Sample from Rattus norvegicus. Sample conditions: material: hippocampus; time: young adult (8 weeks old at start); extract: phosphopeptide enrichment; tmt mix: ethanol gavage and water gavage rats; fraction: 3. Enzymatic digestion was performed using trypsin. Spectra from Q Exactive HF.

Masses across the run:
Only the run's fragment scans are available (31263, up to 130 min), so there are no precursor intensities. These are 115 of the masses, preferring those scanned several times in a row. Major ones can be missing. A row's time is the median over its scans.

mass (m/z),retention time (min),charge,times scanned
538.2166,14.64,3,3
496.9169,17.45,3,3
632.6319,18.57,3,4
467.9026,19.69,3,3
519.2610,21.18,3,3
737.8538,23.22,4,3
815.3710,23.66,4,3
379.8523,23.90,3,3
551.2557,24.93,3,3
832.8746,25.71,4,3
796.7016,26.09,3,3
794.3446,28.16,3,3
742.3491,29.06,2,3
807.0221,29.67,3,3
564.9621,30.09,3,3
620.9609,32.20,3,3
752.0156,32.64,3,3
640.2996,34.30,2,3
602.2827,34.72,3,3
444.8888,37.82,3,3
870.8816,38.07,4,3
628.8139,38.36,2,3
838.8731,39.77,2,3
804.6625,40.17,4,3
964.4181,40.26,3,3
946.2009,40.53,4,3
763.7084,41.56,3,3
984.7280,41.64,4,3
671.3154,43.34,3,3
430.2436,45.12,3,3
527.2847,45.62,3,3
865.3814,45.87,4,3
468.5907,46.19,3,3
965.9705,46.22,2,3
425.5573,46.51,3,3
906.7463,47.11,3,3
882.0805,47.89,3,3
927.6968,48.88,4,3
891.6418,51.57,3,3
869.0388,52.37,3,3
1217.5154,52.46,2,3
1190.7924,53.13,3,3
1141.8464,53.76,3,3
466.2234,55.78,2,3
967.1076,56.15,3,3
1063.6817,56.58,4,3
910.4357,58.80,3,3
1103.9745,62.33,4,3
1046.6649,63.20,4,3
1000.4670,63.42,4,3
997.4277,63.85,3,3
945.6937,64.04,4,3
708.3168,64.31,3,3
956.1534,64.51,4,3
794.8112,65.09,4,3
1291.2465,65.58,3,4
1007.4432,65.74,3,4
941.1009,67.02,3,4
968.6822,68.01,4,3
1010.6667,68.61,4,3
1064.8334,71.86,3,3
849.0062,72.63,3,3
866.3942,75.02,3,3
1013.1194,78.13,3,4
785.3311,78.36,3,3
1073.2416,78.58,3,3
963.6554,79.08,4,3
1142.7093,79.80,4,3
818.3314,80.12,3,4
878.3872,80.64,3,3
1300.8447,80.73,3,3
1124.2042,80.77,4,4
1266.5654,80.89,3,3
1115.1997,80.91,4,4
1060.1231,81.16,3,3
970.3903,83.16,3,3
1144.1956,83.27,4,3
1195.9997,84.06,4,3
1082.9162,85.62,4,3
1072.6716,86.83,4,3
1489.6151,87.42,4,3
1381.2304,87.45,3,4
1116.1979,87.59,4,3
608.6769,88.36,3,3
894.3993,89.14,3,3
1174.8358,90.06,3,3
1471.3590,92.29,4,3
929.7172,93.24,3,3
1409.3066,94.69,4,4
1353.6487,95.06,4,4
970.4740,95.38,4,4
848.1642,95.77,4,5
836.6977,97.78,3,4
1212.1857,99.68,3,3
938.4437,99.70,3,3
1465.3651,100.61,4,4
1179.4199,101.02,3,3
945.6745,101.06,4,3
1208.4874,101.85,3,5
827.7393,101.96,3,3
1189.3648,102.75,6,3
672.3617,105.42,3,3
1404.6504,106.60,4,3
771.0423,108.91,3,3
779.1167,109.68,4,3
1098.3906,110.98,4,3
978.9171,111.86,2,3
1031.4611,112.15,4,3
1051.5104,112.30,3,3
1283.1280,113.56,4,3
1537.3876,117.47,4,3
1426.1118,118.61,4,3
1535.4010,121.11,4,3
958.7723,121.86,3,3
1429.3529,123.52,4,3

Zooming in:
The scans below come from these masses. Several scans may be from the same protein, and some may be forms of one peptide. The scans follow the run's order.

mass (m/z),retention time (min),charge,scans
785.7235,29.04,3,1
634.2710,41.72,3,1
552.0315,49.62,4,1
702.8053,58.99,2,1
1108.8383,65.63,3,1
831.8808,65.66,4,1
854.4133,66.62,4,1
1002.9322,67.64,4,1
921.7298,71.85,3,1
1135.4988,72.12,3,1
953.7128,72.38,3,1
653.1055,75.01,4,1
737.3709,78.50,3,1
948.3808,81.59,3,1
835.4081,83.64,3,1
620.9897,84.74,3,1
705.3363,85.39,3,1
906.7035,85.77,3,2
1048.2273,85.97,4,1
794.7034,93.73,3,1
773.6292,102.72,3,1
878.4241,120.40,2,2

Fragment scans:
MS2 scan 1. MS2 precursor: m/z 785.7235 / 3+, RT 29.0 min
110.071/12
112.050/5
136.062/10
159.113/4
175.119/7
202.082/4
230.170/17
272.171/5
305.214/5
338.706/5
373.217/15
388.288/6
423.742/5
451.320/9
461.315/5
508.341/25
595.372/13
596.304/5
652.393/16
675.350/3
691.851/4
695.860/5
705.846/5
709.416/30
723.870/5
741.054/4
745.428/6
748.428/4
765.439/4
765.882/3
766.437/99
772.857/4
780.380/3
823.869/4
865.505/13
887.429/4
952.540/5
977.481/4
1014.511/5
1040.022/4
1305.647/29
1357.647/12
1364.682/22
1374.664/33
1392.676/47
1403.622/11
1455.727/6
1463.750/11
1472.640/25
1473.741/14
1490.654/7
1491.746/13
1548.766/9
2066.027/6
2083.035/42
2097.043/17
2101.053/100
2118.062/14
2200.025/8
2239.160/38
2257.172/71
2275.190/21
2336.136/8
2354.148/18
Peptide: (tmtpro)-RTNS(ph)TGGSSGNSVGGGSGK(tmtpro)
Estimated confidence: 0.95
Runners-up: none
Ion assignments: [(202.082, "NS internal"), (305.214, "tag ion"), (338.706, "b(3)^2"), (373.217, "b(4)-H3PO4^2"), (423.742, "b(5)-H3PO4^2"), (451.320, "y(1)"), (461.315, "b(1)"), (508.341, "y(2)"), (595.372, "y(3)"), (596.304, "b(10)-H3PO4^2"), (652.393, "y(4)"), (709.416, "y(5)"), (745.428, "b(4)-H3PO4"), (748.428, "y(6)-H2O"), (766.437, "y(6)"), (823.869, "b(14)^2"), (865.505, "y(7)"), (952.540, "y(8)"), (1305.647, "b(11)-H3PO4"), (1392.676, "b(12)-H3PO4"), (1403.622, "b(11)"), (1472.640, "b(12)-H2O"), (1490.654, "b(12)"), (1491.746, "b(13)-H3PO4"), (1548.766, "b(14)-H3PO4")]

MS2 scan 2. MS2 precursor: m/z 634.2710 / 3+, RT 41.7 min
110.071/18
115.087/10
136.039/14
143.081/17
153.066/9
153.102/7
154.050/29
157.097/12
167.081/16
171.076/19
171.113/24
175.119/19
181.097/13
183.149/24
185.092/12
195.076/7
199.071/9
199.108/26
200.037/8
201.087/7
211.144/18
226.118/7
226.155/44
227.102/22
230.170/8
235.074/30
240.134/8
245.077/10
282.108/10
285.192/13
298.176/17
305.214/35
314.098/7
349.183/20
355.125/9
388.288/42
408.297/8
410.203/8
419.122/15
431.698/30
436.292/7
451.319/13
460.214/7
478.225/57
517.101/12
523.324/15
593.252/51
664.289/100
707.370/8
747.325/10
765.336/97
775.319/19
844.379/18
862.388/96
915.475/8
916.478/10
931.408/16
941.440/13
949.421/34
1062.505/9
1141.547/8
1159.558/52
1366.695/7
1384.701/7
Peptide: unassigned

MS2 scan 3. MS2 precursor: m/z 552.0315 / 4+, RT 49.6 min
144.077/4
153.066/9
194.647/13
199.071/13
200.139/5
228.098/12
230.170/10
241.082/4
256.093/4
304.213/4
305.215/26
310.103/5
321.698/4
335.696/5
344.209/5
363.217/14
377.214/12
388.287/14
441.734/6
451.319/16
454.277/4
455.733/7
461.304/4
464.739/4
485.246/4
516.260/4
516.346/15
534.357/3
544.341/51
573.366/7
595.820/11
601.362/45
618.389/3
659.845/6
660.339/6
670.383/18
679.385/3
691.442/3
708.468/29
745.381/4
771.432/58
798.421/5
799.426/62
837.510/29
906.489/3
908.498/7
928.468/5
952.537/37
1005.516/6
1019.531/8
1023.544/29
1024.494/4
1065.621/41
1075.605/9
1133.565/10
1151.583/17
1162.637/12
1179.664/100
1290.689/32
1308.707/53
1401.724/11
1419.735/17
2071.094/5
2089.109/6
Peptide: no reliable match

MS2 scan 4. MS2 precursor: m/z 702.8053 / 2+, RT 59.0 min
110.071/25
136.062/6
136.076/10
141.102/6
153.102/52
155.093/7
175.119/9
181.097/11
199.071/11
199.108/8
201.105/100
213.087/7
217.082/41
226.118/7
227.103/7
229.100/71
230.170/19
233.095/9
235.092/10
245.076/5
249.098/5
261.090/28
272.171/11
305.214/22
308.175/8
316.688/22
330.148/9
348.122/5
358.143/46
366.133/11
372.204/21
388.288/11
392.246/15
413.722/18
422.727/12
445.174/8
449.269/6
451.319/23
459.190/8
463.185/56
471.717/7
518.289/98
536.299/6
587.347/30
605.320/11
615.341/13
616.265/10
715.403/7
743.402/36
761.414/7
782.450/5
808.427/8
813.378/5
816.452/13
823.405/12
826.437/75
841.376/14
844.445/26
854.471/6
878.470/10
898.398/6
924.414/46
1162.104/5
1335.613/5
Peptide: (tmtpro)-SGS(ph)PQTPMES
Estimated confidence: 0.99
Runners-up: none
Ion assignments: [(217.082, "y(2)-H2O"), (235.092, "y(2)"), (305.214, "tag ion"), (330.148, "TPM internal"), (348.122, "y(3)-H2O"), (358.143, "PME internal"), (366.133, "y(3)"), (392.246, "b(1)"), (445.174, "y(4)-H2O"), (449.269, "b(2)"), (459.190, "TPME internal"), (463.185, "y(4)"), (518.289, "b(3)-H3PO4"), (615.341, "b(4)-H3PO4"), (616.265, "b(3)"), (743.402, "b(5)-H3PO4"), (813.378, "a(5)"), (841.376, "b(5)"), (844.445, "b(6)-H3PO4"), (924.414, "b(6)-H2O")]

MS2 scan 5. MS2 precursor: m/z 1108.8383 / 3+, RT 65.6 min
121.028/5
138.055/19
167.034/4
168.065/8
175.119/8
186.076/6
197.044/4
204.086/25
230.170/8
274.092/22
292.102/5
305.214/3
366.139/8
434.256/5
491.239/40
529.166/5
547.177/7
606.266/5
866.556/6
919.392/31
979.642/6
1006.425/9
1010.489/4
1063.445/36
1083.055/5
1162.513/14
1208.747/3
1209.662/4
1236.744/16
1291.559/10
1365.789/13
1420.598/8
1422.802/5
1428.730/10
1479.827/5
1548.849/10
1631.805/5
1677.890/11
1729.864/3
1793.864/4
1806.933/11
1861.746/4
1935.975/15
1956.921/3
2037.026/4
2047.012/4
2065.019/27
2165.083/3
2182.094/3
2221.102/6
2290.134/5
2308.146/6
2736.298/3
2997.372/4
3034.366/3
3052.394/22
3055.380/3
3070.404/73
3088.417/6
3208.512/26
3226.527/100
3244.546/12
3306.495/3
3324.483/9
Peptide: (tmtpro)-EK(tmtpro)LQEEGGS(ph)EEEEVGSPSEDGMQR
Estimated confidence: 0.99
Runners-up: none
Ion assignments: [(175.119, "y(1)"), (305.214, "tag ion"), (434.256, "b(1)"), (491.239, "y(4)"), (606.266, "y(5)"), (866.556, "b(2)"), (919.392, "y(8)"), (979.642, "b(3)"), (1006.425, "y(9)"), (1063.445, "y(10)"), (1162.513, "y(11)"), (1208.747, "a(5)"), (1236.744, "b(5)"), (1291.559, "y(12)"), (1365.789, "b(6)"), (1420.598, "y(13)"), (1422.802, "b(7)"), (1479.827, "b(8)"), (1548.849, "b(9)-H3PO4"), (1677.890, "b(10)-H3PO4"), (1806.933, "b(11)-H3PO4"), (1861.746, "y(18)-H3PO4"), (1935.975, "b(12)-H3PO4"), (2065.019, "b(13)-H3PO4"), (2221.102, "b(15)-H3PO4"), (2308.146, "b(16)-H3PO4"), (2736.298, "b(20)-H3PO4"), (3052.394, "b(23)-H3PO4"), (3324.483, "prec")]

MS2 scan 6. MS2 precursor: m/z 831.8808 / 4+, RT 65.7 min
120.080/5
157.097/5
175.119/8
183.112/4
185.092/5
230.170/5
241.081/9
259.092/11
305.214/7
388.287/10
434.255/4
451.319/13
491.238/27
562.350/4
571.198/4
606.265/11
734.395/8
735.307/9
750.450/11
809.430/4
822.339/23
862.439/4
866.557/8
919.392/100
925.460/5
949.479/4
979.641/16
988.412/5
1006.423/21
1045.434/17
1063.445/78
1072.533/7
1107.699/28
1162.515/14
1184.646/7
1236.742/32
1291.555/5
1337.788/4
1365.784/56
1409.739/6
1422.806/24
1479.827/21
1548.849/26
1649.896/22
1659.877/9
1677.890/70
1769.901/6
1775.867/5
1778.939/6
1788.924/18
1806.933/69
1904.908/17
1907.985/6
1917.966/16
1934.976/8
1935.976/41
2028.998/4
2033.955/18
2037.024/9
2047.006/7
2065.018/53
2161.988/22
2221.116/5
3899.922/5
The same neutral mass as scan 5, at another charge and at about the same time. Shared peaks include scan 5's y(1), y(4), y(5), y(8), y(9), y(10), y(11) and y(12).
Peptide: (tmtpro)-EK(tmtpro)LQEEGGS(ph)EEEEVGSPSEDGMQR
Estimated confidence: 0.99
Runners-up: none
Ion assignments: [(157.097, "VG internal"), (175.119, "y(1)"), (185.092, "SP internal"), (241.081, "EE-H2O internal"), (259.092, "EE internal"), (305.214, "tag ion"), (434.255, "b(1)"), (491.238, "y(4)"), (606.265, "y(5)"), (735.307, "y(6)"), (822.339, "y(7)"), (866.557, "b(2)"), (919.392, "y(8)"), (979.641, "b(3)"), (988.412, "y(9)-H2O"), (1006.423, "y(9)"), (1045.434, "y(10)-H2O"), (1063.445, "y(10)"), (1107.699, "b(4)"), (1162.515, "y(11)"), (1236.742, "b(5)"), (1291.555, "y(12)"), (1337.788, "a(6)"), (1365.784, "b(6)"), (1422.806, "b(7)"), (1479.827, "b(8)"), (1548.849, "b(9)-H3PO4"), (1677.890, "b(10)-H3PO4"), (1775.867, "b(10)"), (1806.933, "b(11)-H3PO4"), (1904.908, "b(11)"), (1935.976, "b(12)-H3PO4"), (2033.955, "b(12)"), (2065.018, "b(13)-H3PO4"), (2221.116, "b(15)-H3PO4")]

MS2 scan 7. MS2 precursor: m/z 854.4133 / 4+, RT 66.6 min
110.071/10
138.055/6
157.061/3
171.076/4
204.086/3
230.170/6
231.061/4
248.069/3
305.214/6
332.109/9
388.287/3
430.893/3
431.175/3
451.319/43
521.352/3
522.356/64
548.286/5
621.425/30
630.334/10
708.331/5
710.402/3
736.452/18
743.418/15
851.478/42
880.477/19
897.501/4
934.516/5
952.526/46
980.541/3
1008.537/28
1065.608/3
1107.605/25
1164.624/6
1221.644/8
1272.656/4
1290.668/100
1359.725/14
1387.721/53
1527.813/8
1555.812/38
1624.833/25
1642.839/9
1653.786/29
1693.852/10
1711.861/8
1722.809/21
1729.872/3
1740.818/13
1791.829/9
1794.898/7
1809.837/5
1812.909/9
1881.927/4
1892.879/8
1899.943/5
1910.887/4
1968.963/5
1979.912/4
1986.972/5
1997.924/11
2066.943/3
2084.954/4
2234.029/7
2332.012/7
Peptide: (tmtpro)-GMHIHQVGGSPPAS(ph)STSSC(cam)SLTN(deam)DVAK(tmtpro)
Estimated confidence: 0.90
Runners-up: none
Ion assignments: [(110.071, "H immonium"), (231.061, "N(deam)D internal"), (248.069, "SC(cam) internal"), (305.214, "tag ion"), (332.109, "TN(deam)D internal"), (431.175, "TN(deam)DV internal"), (451.319, "y(1)"), (522.356, "y(2)"), (621.425, "y(3)"), (630.334, "b(3)"), (736.452, "y(4)"), (743.418, "b(4)"), (851.478, "y(5)"), (880.477, "b(5)"), (934.516, "y(6)-H2O"), (952.526, "y(6)"), (980.541, "a(6)"), (1008.537, "b(6)"), (1065.608, "y(7)"), (1107.605, "b(7)"), (1164.624, "b(8)"), (1221.644, "b(9)"), (1290.668, "b(10)-H2O"), (1387.721, "b(11)-H2O"), (1555.812, "b(13)-H2O"), (1642.839, "b(14)-H3PO4"), (1722.809, "b(14)-H2O"), (1729.872, "b(15)-H3PO4"), (1740.818, "b(14)"), (1809.837, "b(15)-H2O"), (1910.887, "b(16)-H2O"), (1997.924, "b(17)-H2O"), (2084.954, "b(18)-H2O"), (2332.012, "b(20)-H2O")]

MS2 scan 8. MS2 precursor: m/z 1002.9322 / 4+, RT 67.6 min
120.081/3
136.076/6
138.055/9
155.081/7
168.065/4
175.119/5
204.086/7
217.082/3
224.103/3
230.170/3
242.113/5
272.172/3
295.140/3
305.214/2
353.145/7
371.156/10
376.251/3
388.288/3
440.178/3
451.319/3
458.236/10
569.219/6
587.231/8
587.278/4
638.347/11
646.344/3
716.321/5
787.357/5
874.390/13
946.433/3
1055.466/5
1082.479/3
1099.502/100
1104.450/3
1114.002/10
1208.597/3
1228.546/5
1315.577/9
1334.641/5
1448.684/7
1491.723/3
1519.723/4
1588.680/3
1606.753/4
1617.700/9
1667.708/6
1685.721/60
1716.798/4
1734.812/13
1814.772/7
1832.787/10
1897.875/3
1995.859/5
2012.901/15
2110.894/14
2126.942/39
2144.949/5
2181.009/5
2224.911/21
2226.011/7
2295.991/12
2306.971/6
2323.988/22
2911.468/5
Peptide: (tmtpro)-AFDGGEGNRGS(ph)NASQYDNVPGSESEPGASAEEGPER
Estimated confidence: 0.98
Runners-up: none
Ion assignments: [(120.081, "F immonium"), (136.076, "Y immonium"), (155.081, "PG internal"), (175.119, "y(1)"), (217.082, "SE internal"), (224.103, "PGS-H2O internal"), (242.113, "PGS internal"), (305.214, "tag ion"), (371.156, "PGSE internal"), (376.251, "b(1)"), (458.236, "y(4)"), (587.231, "PGSESE internal"), (587.278, "y(5)"), (638.347, "b(3)"), (716.321, "y(6)"), (787.357, "y(7)"), (874.390, "y(8)"), (1082.479, "y(11)-NH3"), (1099.502, "y(11)"), (1104.450, "b(18)-NH3^2"), (1208.597, "b(9)"), (1228.546, "y(12)"), (1315.577, "y(13)"), (1334.641, "b(11)-H3PO4"), (1448.684, "b(12)-H3PO4"), (1519.723, "b(13)-H3PO4"), (1588.680, "y(16)"), (1606.753, "b(14)-H3PO4"), (1617.700, "b(13)"), (1667.708, "y(17)-H2O"), (1685.721, "y(17)"), (1734.812, "b(15)-H3PO4"), (1814.772, "b(15)-H2O"), (1832.787, "b(15)"), (1897.875, "b(16)-H3PO4"), (1995.859, "b(16)"), (2012.901, "b(17)-H3PO4"), (2110.894, "b(17)"), (2126.942, "b(18)-H3PO4"), (2224.911, "b(18)"), (2226.011, "b(19)-H3PO4"), (2295.991, "a(19)"), (2306.971, "b(19)-NH3"), (2323.988, "b(19)")]

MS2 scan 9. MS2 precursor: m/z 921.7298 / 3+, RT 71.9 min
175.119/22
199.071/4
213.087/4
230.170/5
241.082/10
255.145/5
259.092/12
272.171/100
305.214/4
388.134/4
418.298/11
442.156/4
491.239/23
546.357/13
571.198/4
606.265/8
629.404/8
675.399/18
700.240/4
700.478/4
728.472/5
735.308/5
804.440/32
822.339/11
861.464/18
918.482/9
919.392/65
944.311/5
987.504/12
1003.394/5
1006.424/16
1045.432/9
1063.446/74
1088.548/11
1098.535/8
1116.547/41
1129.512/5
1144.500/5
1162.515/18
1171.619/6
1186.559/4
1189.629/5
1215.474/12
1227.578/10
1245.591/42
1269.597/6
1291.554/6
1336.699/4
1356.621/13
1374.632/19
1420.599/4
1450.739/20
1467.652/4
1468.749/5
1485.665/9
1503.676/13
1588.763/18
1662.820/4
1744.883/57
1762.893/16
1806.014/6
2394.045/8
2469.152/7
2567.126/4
Compared with scan 5, the neutral mass is about 561.33 Da lighter. Shared peaks include that scan's y(4), y(5), y(8), y(9), y(10), y(11), y(12) and y(13). Shifted by that mass: that scan's b(7) to 861.464 (b(5) here), b(8) to 918.482 (b(6) here).
Peptide: (tmtpro)-LQEEGGS(ph)EEEEVGSPSEDGMQR
Estimated confidence: 0.99
Runners-up: none
Ion assignments: [(175.119, "y(1)"), (241.082, "EE-H2O internal"), (259.092, "EE internal"), (305.214, "tag ion"), (388.134, "EEE internal"), (418.298, "b(1)"), (491.239, "y(4)"), (546.357, "b(2)"), (606.265, "y(5)"), (675.399, "b(3)"), (735.308, "y(6)"), (804.440, "b(4)"), (822.339, "y(7)"), (861.464, "b(5)"), (918.482, "b(6)"), (919.392, "y(8)"), (987.504, "b(7)-H3PO4"), (1006.424, "y(9)"), (1045.432, "y(10)-H2O"), (1063.446, "y(10)"), (1116.547, "b(8)-H3PO4"), (1144.500, "y(11)-H2O"), (1162.515, "y(11)"), (1245.591, "b(9)-H3PO4"), (1291.554, "y(12)"), (1374.632, "b(10)-H3PO4"), (1420.599, "y(13)"), (1503.676, "b(11)-H3PO4")]

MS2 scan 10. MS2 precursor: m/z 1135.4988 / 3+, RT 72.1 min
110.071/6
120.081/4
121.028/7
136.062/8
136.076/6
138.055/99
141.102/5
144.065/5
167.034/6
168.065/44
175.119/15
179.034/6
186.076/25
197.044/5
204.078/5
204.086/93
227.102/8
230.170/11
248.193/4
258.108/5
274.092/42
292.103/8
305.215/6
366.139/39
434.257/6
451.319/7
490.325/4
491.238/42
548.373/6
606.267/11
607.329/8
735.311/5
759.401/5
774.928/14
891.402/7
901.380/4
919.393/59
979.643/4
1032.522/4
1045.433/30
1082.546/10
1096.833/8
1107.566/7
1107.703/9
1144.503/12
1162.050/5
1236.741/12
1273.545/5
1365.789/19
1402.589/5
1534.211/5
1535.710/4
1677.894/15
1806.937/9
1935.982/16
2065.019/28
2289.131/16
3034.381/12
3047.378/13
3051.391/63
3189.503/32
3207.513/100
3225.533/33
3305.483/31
Against scan 6, the neutral mass is about 79.98 Da heavier. The peaks in common include that scan's b(4), b(5), b(6), y(1), y(4), y(5), y(6) and y(8).
Peptide: (tmtpro)-EK(tmtpro)LQEEGGS(ph)EEEEVGS(ph)PSEDGMQR
Estimated confidence: 0.99
Runners-up: none
Ion assignments: [(175.119, "y(1)"), (305.215, "tag ion"), (434.257, "b(1)"), (490.325, "b(3)^2"), (491.238, "y(4)"), (606.267, "y(5)"), (735.311, "y(6)"), (774.928, "b(9)-H3PO4^2"), (901.380, "y(8)-H2O"), (919.393, "y(8)"), (979.643, "b(3)"), (1045.433, "y(10)-H3PO4"), (1082.546, "b(14)-H3PO4^2"), (1107.703, "b(4)"), (1144.503, "y(11)-H3PO4"), (1236.741, "b(5)"), (1273.545, "y(12)-H3PO4"), (1365.789, "b(6)"), (1402.589, "y(13)-H3PO4"), (1677.894, "b(10)-H3PO4"), (1806.937, "b(11)-H3PO4"), (1935.982, "b(12)-H3PO4"), (2065.019, "b(13)-H3PO4")]

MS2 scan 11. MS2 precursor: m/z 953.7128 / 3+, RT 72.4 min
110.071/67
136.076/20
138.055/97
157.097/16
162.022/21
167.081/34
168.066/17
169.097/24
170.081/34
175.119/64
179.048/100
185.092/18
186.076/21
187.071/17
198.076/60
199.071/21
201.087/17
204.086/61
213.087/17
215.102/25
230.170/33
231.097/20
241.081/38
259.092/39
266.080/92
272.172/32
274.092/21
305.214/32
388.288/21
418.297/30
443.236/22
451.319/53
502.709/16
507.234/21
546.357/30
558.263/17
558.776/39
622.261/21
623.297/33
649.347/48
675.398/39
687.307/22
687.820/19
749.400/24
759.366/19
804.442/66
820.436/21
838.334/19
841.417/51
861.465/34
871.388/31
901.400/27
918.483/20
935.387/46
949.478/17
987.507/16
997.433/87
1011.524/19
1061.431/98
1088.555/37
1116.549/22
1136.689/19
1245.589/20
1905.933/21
Compared with scan 9, the neutral mass is about 95.95 Da heavier. The peaks in common include that scan's b(1), b(2), b(3), b(4), b(5), b(6) and y(1).
Peptide: (tmtpro)-LQEEGGS(ph)EEEEVGS(ph)PSEDGM(ox)QR
Estimated confidence: 0.99
Runners-up: none
Ion assignments: [(175.119, "y(1)"), (305.214, "tag ion"), (418.297, "b(1)"), (443.236, "y(4)-CH4SO"), (502.709, "y(9)-H3PO4^2"), (507.234, "y(4)"), (546.357, "b(2)"), (558.263, "y(5)-CH4SO"), (622.261, "y(5)"), (675.398, "b(3)"), (687.307, "y(6)-CH4SO"), (804.442, "b(4)"), (838.334, "y(7)"), (861.465, "b(5)"), (871.388, "y(8)-CH4SO"), (918.483, "b(6)"), (935.387, "y(8)"), (987.507, "b(7)-H3PO4"), (1061.431, "y(10)-H3PO4"), (1116.549, "b(8)-H3PO4"), (1245.589, "b(9)-H3PO4")]

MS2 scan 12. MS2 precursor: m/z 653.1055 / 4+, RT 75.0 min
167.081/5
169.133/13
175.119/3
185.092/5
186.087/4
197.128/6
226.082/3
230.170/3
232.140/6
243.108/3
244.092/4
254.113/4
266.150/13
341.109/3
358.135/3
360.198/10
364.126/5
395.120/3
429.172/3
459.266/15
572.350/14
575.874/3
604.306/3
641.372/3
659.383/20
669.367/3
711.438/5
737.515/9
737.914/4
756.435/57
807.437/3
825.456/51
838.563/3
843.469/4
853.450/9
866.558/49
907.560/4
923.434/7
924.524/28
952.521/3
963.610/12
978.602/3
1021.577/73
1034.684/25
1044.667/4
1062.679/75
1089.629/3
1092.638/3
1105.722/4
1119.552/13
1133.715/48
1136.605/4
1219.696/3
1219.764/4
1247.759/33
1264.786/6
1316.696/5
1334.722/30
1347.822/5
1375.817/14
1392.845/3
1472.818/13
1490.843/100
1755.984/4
Peptide: (tmtpro)-K(tmtpro)EPVANQDPVS(ph)PSLVQGR
Estimated confidence: 0.99
Runners-up: none
Ion assignments: [(167.081, "PS-H2O internal"), (169.133, "PV-CO internal"), (175.119, "y(1)"), (185.092, "PS internal"), (186.087, "AN internal"), (197.128, "PV internal"), (232.140, "y(2)"), (243.108, "NQ internal"), (244.092, "QD internal"), (358.135, "NQD internal"), (360.198, "y(3)"), (364.126, "PVS(ph) internal"), (429.172, "ANQD internal"), (459.266, "y(4)"), (572.350, "y(5)"), (641.372, "y(6)-H2O"), (659.383, "y(6)"), (737.515, "b(1)"), (756.435, "y(7)"), (825.456, "y(8)-H3PO4"), (838.563, "a(2)"), (866.558, "b(2)"), (923.434, "y(8)"), (924.524, "y(9)-H3PO4"), (963.610, "b(3)"), (1021.577, "y(10)-H3PO4"), (1034.684, "a(4)"), (1044.667, "b(4)-H2O"), (1062.679, "b(4)"), (1105.722, "a(5)"), (1119.552, "y(10)"), (1133.715, "b(5)"), (1136.605, "y(11)-H3PO4"), (1219.764, "a(6)"), (1247.759, "b(6)"), (1347.822, "a(7)"), (1375.817, "b(7)"), (1490.843, "b(8)"), (1755.984, "b(11)-H3PO4")]

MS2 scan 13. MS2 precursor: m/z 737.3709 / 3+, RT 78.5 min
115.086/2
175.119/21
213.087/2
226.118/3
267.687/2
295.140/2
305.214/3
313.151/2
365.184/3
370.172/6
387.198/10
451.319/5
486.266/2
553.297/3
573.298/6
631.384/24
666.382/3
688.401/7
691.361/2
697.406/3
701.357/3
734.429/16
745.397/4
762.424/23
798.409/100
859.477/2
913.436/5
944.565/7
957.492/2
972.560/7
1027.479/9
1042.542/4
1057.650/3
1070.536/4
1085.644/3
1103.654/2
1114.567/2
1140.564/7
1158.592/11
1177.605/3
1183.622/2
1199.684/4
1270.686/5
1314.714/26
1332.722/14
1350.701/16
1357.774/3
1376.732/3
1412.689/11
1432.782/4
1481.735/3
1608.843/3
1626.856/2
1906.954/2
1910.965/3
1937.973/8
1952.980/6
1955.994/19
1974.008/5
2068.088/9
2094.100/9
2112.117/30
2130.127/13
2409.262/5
Peptide: (tmtpro)-RTS(ph)MPLLNDPQSVPDR
Estimated confidence: 0.75
Runners-up: (tmtpro)-RT(ph)SMPLLNDPQSVPDR - 0.20
Positional isomers that this scan does not fully resolve.
Ion assignments for the leading candidate: [(175.119, "y(1)"), (213.087, "DP internal"), (226.118, "PQ internal"), (295.140, "PQS-H2O internal"), (305.214, "tag ion"), (313.151, "PQS internal"), (365.184, "b(3)^2"), (370.172, "y(3)-NH3"), (387.198, "y(3)"), (486.266, "y(4)"), (553.297, "PLLND internal"), (573.298, "y(5)"), (631.384, "b(3)-H3PO4"), (701.357, "y(6)"), (762.424, "b(4)-H3PO4"), (798.409, "y(7)"), (859.477, "b(5)-H3PO4"), (913.436, "y(8)"), (972.560, "b(6)-H3PO4"), (1027.479, "y(9)"), (1042.542, "a(6)"), (1070.536, "b(6)"), (1085.644, "b(7)-H3PO4"), (1140.564, "y(10)"), (1183.622, "b(7)"), (1199.684, "b(8)-H3PO4"), (1314.714, "b(9)-H3PO4"), (1350.701, "y(12)"), (1412.689, "b(9)"), (1481.735, "y(13)"), (1626.856, "b(12)-H3PO4")]

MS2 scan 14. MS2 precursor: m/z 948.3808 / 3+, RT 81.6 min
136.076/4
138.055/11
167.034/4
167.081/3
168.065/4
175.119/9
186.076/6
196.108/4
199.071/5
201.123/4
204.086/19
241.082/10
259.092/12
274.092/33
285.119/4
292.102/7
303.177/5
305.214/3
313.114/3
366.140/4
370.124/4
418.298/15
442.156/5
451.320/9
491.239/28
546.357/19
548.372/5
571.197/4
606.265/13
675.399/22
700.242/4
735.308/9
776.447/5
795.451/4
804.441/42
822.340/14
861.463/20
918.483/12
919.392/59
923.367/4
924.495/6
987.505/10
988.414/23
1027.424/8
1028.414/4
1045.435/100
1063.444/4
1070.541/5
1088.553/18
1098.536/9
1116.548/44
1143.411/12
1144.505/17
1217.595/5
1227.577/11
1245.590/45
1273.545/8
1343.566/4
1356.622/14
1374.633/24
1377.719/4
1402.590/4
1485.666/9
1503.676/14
Compared with scan 9, the neutral mass is about 79.95 Da heavier. Shared peaks include that scan's b(5), b(6), y(1), y(4), y(5), y(6), y(7) and y(8). Moved by the same mass: that scan's y(10) to 1143.411.
Peptide: (tmtpro)-LQEEGGS(ph)EEEEVGS(ph)PSEDGMQR
Estimated confidence: 0.99
Runners-up: none
Ion assignments: [(175.119, "y(1)"), (241.082, "EE-H2O internal"), (259.092, "EE internal"), (303.177, "y(2)"), (305.214, "tag ion"), (418.298, "b(1)"), (491.239, "y(4)"), (546.357, "b(2)"), (606.265, "y(5)"), (675.399, "b(3)"), (735.308, "y(6)"), (776.447, "a(4)"), (804.441, "b(4)"), (822.340, "y(7)"), (861.463, "b(5)"), (918.483, "b(6)"), (919.392, "y(8)"), (987.505, "b(7)-H3PO4"), (988.414, "y(9)-H3PO4"), (1045.435, "y(10)-H3PO4"), (1116.548, "b(8)-H3PO4"), (1143.411, "y(10)"), (1144.505, "y(11)-H3PO4"), (1245.590, "b(9)-H3PO4"), (1273.545, "y(12)-H3PO4"), (1343.566, "b(9)"), (1374.633, "b(10)-H3PO4"), (1402.590, "y(13)-H3PO4"), (1503.676, "b(11)-H3PO4")]

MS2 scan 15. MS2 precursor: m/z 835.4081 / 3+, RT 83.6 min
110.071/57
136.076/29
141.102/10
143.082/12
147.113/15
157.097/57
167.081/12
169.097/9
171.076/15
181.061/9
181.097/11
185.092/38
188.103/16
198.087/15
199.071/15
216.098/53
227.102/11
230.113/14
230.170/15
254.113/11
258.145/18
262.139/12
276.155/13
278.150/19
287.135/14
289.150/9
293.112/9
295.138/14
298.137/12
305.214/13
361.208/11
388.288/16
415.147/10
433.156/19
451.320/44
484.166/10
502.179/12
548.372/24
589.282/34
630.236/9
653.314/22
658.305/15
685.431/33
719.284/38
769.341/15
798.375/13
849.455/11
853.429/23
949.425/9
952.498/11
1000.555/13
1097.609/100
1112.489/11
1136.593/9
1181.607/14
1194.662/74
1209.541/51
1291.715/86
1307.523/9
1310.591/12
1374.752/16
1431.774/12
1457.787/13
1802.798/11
Peptide: (ac)-SSDTSQAVITT(ph)PPPPSMPHK(tmtpro)
Estimated confidence: 0.70
Runners-up: (ac)-SSDTS(ph)QAVITTPPPPSMPHK(tmtpro) - 0.10; (ac)-SSDTSQAVIT(ph)TPPPPSMPHK(tmtpro) - 0.10
Positional isomers that this scan does not fully resolve.
Ion assignments for the leading candidate: [(110.071, "H immonium"), (199.071, "b(2)-H2O"), (287.135, "SQA internal"), (305.214, "tag ion"), (415.147, "b(4)-H2O"), (433.156, "b(4)"), (451.320, "y(1)"), (502.179, "b(5)-H2O"), (630.236, "b(6)-H2O"), (685.431, "y(3)"), (719.284, "b(7)"), (1000.555, "y(6)"), (1097.609, "y(7)"), (1194.662, "y(8)"), (1291.715, "y(9)"), (1374.752, "y(10)-H3PO4")]

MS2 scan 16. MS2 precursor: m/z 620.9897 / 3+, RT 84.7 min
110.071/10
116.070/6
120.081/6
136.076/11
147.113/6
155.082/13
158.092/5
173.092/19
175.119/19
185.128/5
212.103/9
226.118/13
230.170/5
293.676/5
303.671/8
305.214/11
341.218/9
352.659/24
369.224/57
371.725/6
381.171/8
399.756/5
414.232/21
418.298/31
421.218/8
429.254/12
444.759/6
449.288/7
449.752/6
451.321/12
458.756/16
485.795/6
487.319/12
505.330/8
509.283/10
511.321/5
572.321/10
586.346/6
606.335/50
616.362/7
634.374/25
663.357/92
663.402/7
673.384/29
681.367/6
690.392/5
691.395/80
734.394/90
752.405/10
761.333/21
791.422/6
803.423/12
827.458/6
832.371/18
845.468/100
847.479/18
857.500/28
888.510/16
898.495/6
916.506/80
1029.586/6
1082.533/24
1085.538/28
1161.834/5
Peptide: (tmtpro)-LSEGPGALAGPAS(ph)PPR
Estimated confidence: 0.99
Runners-up: none
Ion assignments: [(155.082, "GP internal"), (158.092, "y(1)-NH3"), (175.119, "y(1)"), (185.128, "AL internal"), (212.103, "GPG internal"), (226.118, "PGA internal"), (303.671, "y(6)-H3PO4^2"), (305.214, "tag ion"), (352.659, "y(6)^2"), (369.224, "y(3)"), (381.171, "y(7)^2"), (418.298, "b(1)"), (487.319, "b(2)-H2O"), (505.330, "b(2)"), (509.283, "y(5)-H3PO4"), (606.335, "y(6)-H3PO4"), (616.362, "b(3)-H2O"), (634.374, "b(3)"), (663.357, "y(7)-H3PO4"), (663.402, "a(4)"), (673.384, "b(4)-H2O"), (691.395, "b(4)"), (734.394, "y(8)-H3PO4"), (761.333, "y(7)"), (827.458, "b(6)-H2O"), (832.371, "y(8)"), (845.468, "b(6)"), (847.479, "y(9)-H3PO4"), (888.510, "a(7)"), (898.495, "b(7)-H2O"), (916.506, "b(7)"), (1029.586, "b(8)")]

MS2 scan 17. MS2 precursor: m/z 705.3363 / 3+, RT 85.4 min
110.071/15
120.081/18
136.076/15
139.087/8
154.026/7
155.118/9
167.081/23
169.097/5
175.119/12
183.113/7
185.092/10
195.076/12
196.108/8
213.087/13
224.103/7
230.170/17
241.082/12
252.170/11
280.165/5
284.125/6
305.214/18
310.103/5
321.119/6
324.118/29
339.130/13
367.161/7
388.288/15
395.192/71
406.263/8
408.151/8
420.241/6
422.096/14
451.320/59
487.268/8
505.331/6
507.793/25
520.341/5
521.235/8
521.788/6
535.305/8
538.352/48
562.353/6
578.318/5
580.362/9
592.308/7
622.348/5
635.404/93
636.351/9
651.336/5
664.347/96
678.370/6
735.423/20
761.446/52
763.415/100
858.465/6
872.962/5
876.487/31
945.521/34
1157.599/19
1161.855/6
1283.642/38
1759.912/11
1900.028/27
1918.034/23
Peptide: (tmtpro)-TEEVLS(ph)PDGS(ph)PSK(tmtpro)
Estimated confidence: 0.99
Runners-up: none
Ion assignments: [(167.081, "PS-H2O internal"), (185.092, "PS internal"), (213.087, "PD internal"), (305.214, "tag ion"), (406.263, "b(1)"), (451.320, "y(1)"), (487.268, "y(7)-H3PO4^2"), (520.341, "y(2)-H2O"), (535.305, "b(2)"), (538.352, "y(2)"), (635.404, "y(3)"), (636.351, "a(3)"), (664.347, "b(3)"), (735.423, "a(4)"), (761.446, "y(5)-H3PO4"), (763.415, "b(4)"), (945.521, "b(6)-H3PO4"), (1157.599, "b(8)-H3PO4")]

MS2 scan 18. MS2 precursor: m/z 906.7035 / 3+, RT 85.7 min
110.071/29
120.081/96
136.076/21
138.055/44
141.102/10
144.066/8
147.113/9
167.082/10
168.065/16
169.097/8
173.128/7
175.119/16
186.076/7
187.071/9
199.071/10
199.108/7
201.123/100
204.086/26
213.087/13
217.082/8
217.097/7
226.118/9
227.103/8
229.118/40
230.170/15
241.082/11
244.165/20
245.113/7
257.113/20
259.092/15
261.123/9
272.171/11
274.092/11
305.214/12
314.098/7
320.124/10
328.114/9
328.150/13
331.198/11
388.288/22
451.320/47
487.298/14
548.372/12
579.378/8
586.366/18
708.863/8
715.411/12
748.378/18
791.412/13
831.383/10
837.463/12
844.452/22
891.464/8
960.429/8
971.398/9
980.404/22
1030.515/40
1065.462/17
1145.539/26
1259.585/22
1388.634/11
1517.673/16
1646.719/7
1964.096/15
Peptide: unassigned

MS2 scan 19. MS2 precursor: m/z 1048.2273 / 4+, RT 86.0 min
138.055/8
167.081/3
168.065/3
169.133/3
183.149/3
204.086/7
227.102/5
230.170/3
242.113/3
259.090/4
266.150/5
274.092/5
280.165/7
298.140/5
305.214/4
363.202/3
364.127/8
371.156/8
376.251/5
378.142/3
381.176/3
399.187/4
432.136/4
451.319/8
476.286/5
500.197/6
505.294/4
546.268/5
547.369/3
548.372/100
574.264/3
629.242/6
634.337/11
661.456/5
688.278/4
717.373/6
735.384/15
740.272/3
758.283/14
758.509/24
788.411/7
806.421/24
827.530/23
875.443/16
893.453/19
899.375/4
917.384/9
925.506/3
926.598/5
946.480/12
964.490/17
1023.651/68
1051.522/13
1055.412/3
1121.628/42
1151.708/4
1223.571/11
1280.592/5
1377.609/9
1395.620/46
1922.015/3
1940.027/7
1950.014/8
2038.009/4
Peptide: (tmtpro)-AEETASASGDGDPSGEEEEPEATSSDTGAPVS(ph)PLPK(tmtpro)
Estimated confidence: 0.99
Runners-up: none
Ion assignments: [(227.102, "EP internal"), (242.113, "PSG internal"), (259.090, "EE internal"), (298.140, "PEA internal"), (305.214, "tag ion"), (364.127, "PVS(ph) internal"), (371.156, "PSGE internal"), (376.251, "b(1)"), (378.142, "S(ph)PL internal"), (399.187, "PEAT internal"), (451.319, "y(1)"), (500.197, "PSGEE internal"), (505.294, "b(2)"), (548.372, "y(2)"), (574.264, "PVS(ph)PL internal"), (629.242, "PSGEEE internal"), (634.337, "b(3)"), (661.456, "y(3)"), (717.373, "b(4)-H2O"), (735.384, "b(4)"), (758.509, "y(4)"), (788.411, "b(5)-H2O"), (806.421, "b(5)"), (827.530, "y(5)-H3PO4"), (875.443, "b(6)-H2O"), (893.453, "b(6)"), (925.506, "y(5)"), (926.598, "y(6)-H3PO4"), (946.480, "b(7)-H2O"), (964.490, "b(7)"), (1023.651, "y(7)-H3PO4"), (1051.522, "b(8)"), (1121.628, "y(7)"), (1151.708, "y(9)-H3PO4"), (1223.571, "b(10)"), (1280.592, "b(11)"), (1377.609, "b(12)-H2O"), (1395.620, "b(12)"), (1940.027, "y(17)-H3PO4"), (2038.009, "y(17)")]

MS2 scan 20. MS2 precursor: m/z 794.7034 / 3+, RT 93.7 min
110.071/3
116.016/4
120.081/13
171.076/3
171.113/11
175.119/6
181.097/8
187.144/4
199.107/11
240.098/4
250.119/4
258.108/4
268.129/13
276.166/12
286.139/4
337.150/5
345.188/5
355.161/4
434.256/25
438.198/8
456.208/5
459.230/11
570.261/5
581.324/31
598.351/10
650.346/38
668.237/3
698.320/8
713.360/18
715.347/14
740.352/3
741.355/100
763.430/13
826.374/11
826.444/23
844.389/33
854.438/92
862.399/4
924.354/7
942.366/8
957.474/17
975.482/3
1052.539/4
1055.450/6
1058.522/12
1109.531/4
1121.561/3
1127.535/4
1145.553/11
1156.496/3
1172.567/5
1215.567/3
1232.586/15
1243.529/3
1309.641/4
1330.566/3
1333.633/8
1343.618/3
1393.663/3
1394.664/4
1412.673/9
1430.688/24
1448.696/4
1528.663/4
Peptide: (tmtpro)-EFC(cam)IPTSSTIEQQNS(ph)TR
Estimated confidence: 0.95
Runners-up: none
Ion assignments: [(120.081, "F immonium"), (171.113, "PT-CO internal"), (175.119, "y(1)"), (181.097, "PT-H2O internal"), (199.107, "PT internal"), (240.098, "EQ-H2O internal"), (258.108, "EQ internal"), (268.129, "PTS-H2O internal"), (276.166, "y(2)"), (286.139, "PTS internal"), (345.188, "y(3)-H3PO4"), (434.256, "b(1)"), (459.230, "y(4)-H3PO4"), (581.324, "b(2)"), (668.237, "y(5)-NH3"), (713.360, "a(3)"), (715.347, "y(6)-H3PO4"), (741.355, "b(3)"), (826.444, "a(4)"), (844.389, "y(7)-H3PO4"), (854.438, "b(4)"), (924.354, "y(7)-H2O"), (942.366, "y(7)"), (957.474, "y(8)-H3PO4"), (1052.539, "b(6)"), (1055.450, "y(8)"), (1058.522, "y(9)-H3PO4"), (1121.561, "b(7)-H2O"), (1145.553, "y(10)-H3PO4"), (1156.496, "y(9)"), (1232.586, "y(11)-H3PO4"), (1243.529, "y(10)"), (1309.641, "b(9)-H2O"), (1330.566, "y(11)"), (1333.633, "y(12)-H3PO4"), (1430.688, "y(13)-H3PO4"), (1528.663, "y(13)")]

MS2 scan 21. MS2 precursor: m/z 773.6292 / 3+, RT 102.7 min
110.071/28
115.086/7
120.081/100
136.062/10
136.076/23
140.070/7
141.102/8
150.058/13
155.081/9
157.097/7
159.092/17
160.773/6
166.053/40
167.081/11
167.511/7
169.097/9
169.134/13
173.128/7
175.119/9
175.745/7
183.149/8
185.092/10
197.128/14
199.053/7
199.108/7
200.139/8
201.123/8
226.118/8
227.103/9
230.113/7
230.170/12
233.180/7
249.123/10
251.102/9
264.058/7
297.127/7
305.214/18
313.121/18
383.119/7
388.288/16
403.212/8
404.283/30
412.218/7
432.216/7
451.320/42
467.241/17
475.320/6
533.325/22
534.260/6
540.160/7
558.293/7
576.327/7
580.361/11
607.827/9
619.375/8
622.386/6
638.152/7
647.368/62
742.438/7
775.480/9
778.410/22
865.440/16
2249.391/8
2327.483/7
Peptide: (tmtpro)-VENMSS(ph)NQDGNDSDEFM(ox)
Estimated confidence: 0.55
Runners-up: (tmtpro)-VENMSSNQDGNDS(ph)DEFM(ox) - 0.35
Positional isomers that this scan does not fully resolve.
Ion assignments for the leading candidate: [(120.081, "F immonium"), (166.053, "y(1)"), (249.123, "y(2)-CH4SO"), (305.214, "tag ion"), (313.121, "y(2)"), (404.283, "b(1)"), (533.325, "b(2)"), (619.375, "a(3)"), (647.368, "b(3)"), (778.410, "b(4)"), (865.440, "b(5)")]

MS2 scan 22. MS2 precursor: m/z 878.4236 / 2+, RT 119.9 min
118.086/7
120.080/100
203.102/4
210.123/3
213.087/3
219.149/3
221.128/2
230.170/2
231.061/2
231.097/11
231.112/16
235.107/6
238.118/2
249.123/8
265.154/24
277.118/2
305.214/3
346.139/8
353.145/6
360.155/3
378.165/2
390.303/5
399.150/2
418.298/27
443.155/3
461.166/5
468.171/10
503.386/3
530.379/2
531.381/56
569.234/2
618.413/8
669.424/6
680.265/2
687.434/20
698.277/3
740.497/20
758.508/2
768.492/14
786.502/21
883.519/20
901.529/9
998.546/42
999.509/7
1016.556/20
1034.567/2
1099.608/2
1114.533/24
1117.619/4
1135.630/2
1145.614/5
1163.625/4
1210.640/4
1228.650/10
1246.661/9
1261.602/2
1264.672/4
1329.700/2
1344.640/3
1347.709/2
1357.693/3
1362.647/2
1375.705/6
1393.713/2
Peptide: (tmtpro)-LISS(ph)VDDFTEFV
Estimated confidence: 0.98
Runners-up: none
Ion assignments: [(118.086, "y(1)"), (120.080, "F immonium"), (203.102, "TE-CO internal"), (213.087, "TE-H2O internal"), (221.128, "FT-CO internal"), (231.061, "DD internal"), (231.097, "TE internal"), (231.112, "FT-H2O internal"), (249.123, "FT internal"), (265.154, "y(2)"), (277.118, "EF internal"), (305.214, "tag ion"), (360.155, "FTE-H2O internal"), (378.165, "FTE internal"), (390.303, "a(1)"), (418.298, "b(1)"), (503.386, "a(2)"), (531.381, "b(2)"), (618.413, "b(3)"), (687.434, "b(4)-H3PO4"), (786.502, "b(5)-H3PO4"), (901.529, "b(6)-H3PO4"), (999.509, "b(6)"), (1016.556, "b(7)-H3PO4"), (1114.533, "b(7)"), (1163.625, "b(8)-H3PO4"), (1261.602, "b(8)"), (1264.672, "b(9)-H3PO4"), (1344.640, "b(9)-H2O"), (1362.647, "b(9)"), (1393.713, "b(10)-H3PO4")]

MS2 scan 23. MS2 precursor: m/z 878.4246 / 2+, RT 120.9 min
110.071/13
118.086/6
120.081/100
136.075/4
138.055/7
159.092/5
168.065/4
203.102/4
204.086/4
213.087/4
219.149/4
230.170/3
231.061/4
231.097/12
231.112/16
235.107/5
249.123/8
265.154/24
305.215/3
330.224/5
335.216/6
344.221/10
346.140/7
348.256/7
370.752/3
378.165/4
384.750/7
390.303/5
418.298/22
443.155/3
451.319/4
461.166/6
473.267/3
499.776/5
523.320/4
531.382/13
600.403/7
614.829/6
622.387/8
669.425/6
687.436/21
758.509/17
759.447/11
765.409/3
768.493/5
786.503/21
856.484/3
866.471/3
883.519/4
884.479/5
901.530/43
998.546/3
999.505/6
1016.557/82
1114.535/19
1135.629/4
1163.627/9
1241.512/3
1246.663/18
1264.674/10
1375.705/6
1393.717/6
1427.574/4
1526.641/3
The same precursor as scan 22. A modification may sit on another residue here, which would move the fragments between the two sites. Shared peaks include that scan's b(1), b(2), b(6), b(7), y(1) and y(2).
Peptide: (tmtpro)-LIS(ph)SVDDFTEFV
Estimated confidence: 0.95
Runners-up: none
Ion assignments: [(118.086, "y(1)"), (120.081, "F immonium"), (203.102, "TE-CO internal"), (213.087, "TE-H2O internal"), (231.061, "DD internal"), (231.097, "TE internal"), (231.112, "FT-H2O internal"), (249.123, "FT internal"), (265.154, "y(2)"), (305.215, "tag ion"), (378.165, "FTE internal"), (390.303, "a(1)"), (418.298, "b(1)"), (531.382, "b(2)"), (600.403, "b(3)-H3PO4"), (687.436, "b(4)-H3PO4"), (786.503, "b(5)-H3PO4"), (856.484, "a(5)"), (866.471, "b(5)-H2O"), (884.479, "b(5)"), (901.530, "b(6)-H3PO4"), (999.505, "b(6)"), (1016.557, "b(7)-H3PO4"), (1114.535, "b(7)"), (1163.627, "b(8)-H3PO4"), (1264.674, "b(9)-H3PO4"), (1393.717, "b(10)-H3PO4")]

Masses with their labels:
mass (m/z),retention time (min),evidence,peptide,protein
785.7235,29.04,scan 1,(tmtpro)-RTNS(ph)TGGSSGNSVGGGSGK(tmtpro),Erc1
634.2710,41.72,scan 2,unknown,-
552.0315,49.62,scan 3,unknown,-
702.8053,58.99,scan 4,(tmtpro)-SGS(ph)PQTPMES,Pwp1
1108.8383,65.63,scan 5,(tmtpro)-EK(tmtpro)LQEEGGS(ph)EEEEVGSPSEDGMQR,Pwp1
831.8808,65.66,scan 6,(tmtpro)-EK(tmtpro)LQEEGGS(ph)EEEEVGSPSEDGMQR,Pwp1
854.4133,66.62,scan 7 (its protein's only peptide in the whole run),(tmtpro)-GMHIHQVGGSPPAS(ph)STSSC(cam)SLTN(deam)DVAK(tmtpro),Rptor (rests on one peptide)
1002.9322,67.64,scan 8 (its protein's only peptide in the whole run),(tmtpro)-AFDGGEGNRGS(ph)NASQYDNVPGSESEPGASAEEGPER,Usp6nl (rests on one peptide)
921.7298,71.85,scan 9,(tmtpro)-LQEEGGS(ph)EEEEVGSPSEDGMQR,Pwp1
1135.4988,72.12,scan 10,(tmtpro)-EK(tmtpro)LQEEGGS(ph)EEEEVGS(ph)PSEDGMQR,Pwp1
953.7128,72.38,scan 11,(tmtpro)-LQEEGGS(ph)EEEEVGS(ph)PSEDGM(ox)QR,Pwp1
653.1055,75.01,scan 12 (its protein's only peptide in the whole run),(tmtpro)-K(tmtpro)EPVANQDPVS(ph)PSLVQGR,Chrm2 (rests on one peptide)
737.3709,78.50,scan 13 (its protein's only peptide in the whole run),(tmtpro)-RTS(ph)MPLLNDPQSVPDR (site uncertain),Dgki (rests on one peptide)
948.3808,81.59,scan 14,(tmtpro)-LQEEGGS(ph)EEEEVGS(ph)PSEDGMQR,Pwp1
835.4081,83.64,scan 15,(ac)-SSDTSQAVITT(ph)PPPPSMPHK(tmtpro) (site uncertain),Add3
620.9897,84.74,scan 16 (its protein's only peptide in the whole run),(tmtpro)-LSEGPGALAGPAS(ph)PPR,Rusc2 (rests on one peptide)
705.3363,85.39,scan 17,(tmtpro)-TEEVLS(ph)PDGS(ph)PSK(tmtpro),Add3
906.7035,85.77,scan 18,unknown,-
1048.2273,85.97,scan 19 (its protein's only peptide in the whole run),(tmtpro)-AEETASASGDGDPSGEEEEPEATSSDTGAPVS(ph)PLPK(tmtpro),Dmwd (rests on one peptide)
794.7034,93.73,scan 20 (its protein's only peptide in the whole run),(tmtpro)-EFC(cam)IPTSSTIEQQNS(ph)TR,Oprm1 (rests on one peptide)
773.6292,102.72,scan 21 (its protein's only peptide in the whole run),(tmtpro)-VENMSS(ph)NQDGNDSDEFM(ox) (site uncertain),Ccdc25 (rests on one peptide)
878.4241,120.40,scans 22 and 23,(tmtpro)-LISS(ph)VDDFTEFV,Tsc2

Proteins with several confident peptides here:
- Scans 4, 5, 6, 9, 10, 11 and 14: 3 peptides of Periodic tryptophan protein 1 homolog (Pwp1, A0A8I6ACA5). These scans cover residues 41-64 and 481-490 of its 490 residues.
- Scans 15 and 17: 2 peptides of Gamma-adducin (Add3, Q62847). These scans cover residues 2-21 and 667-679 of its 705 residues.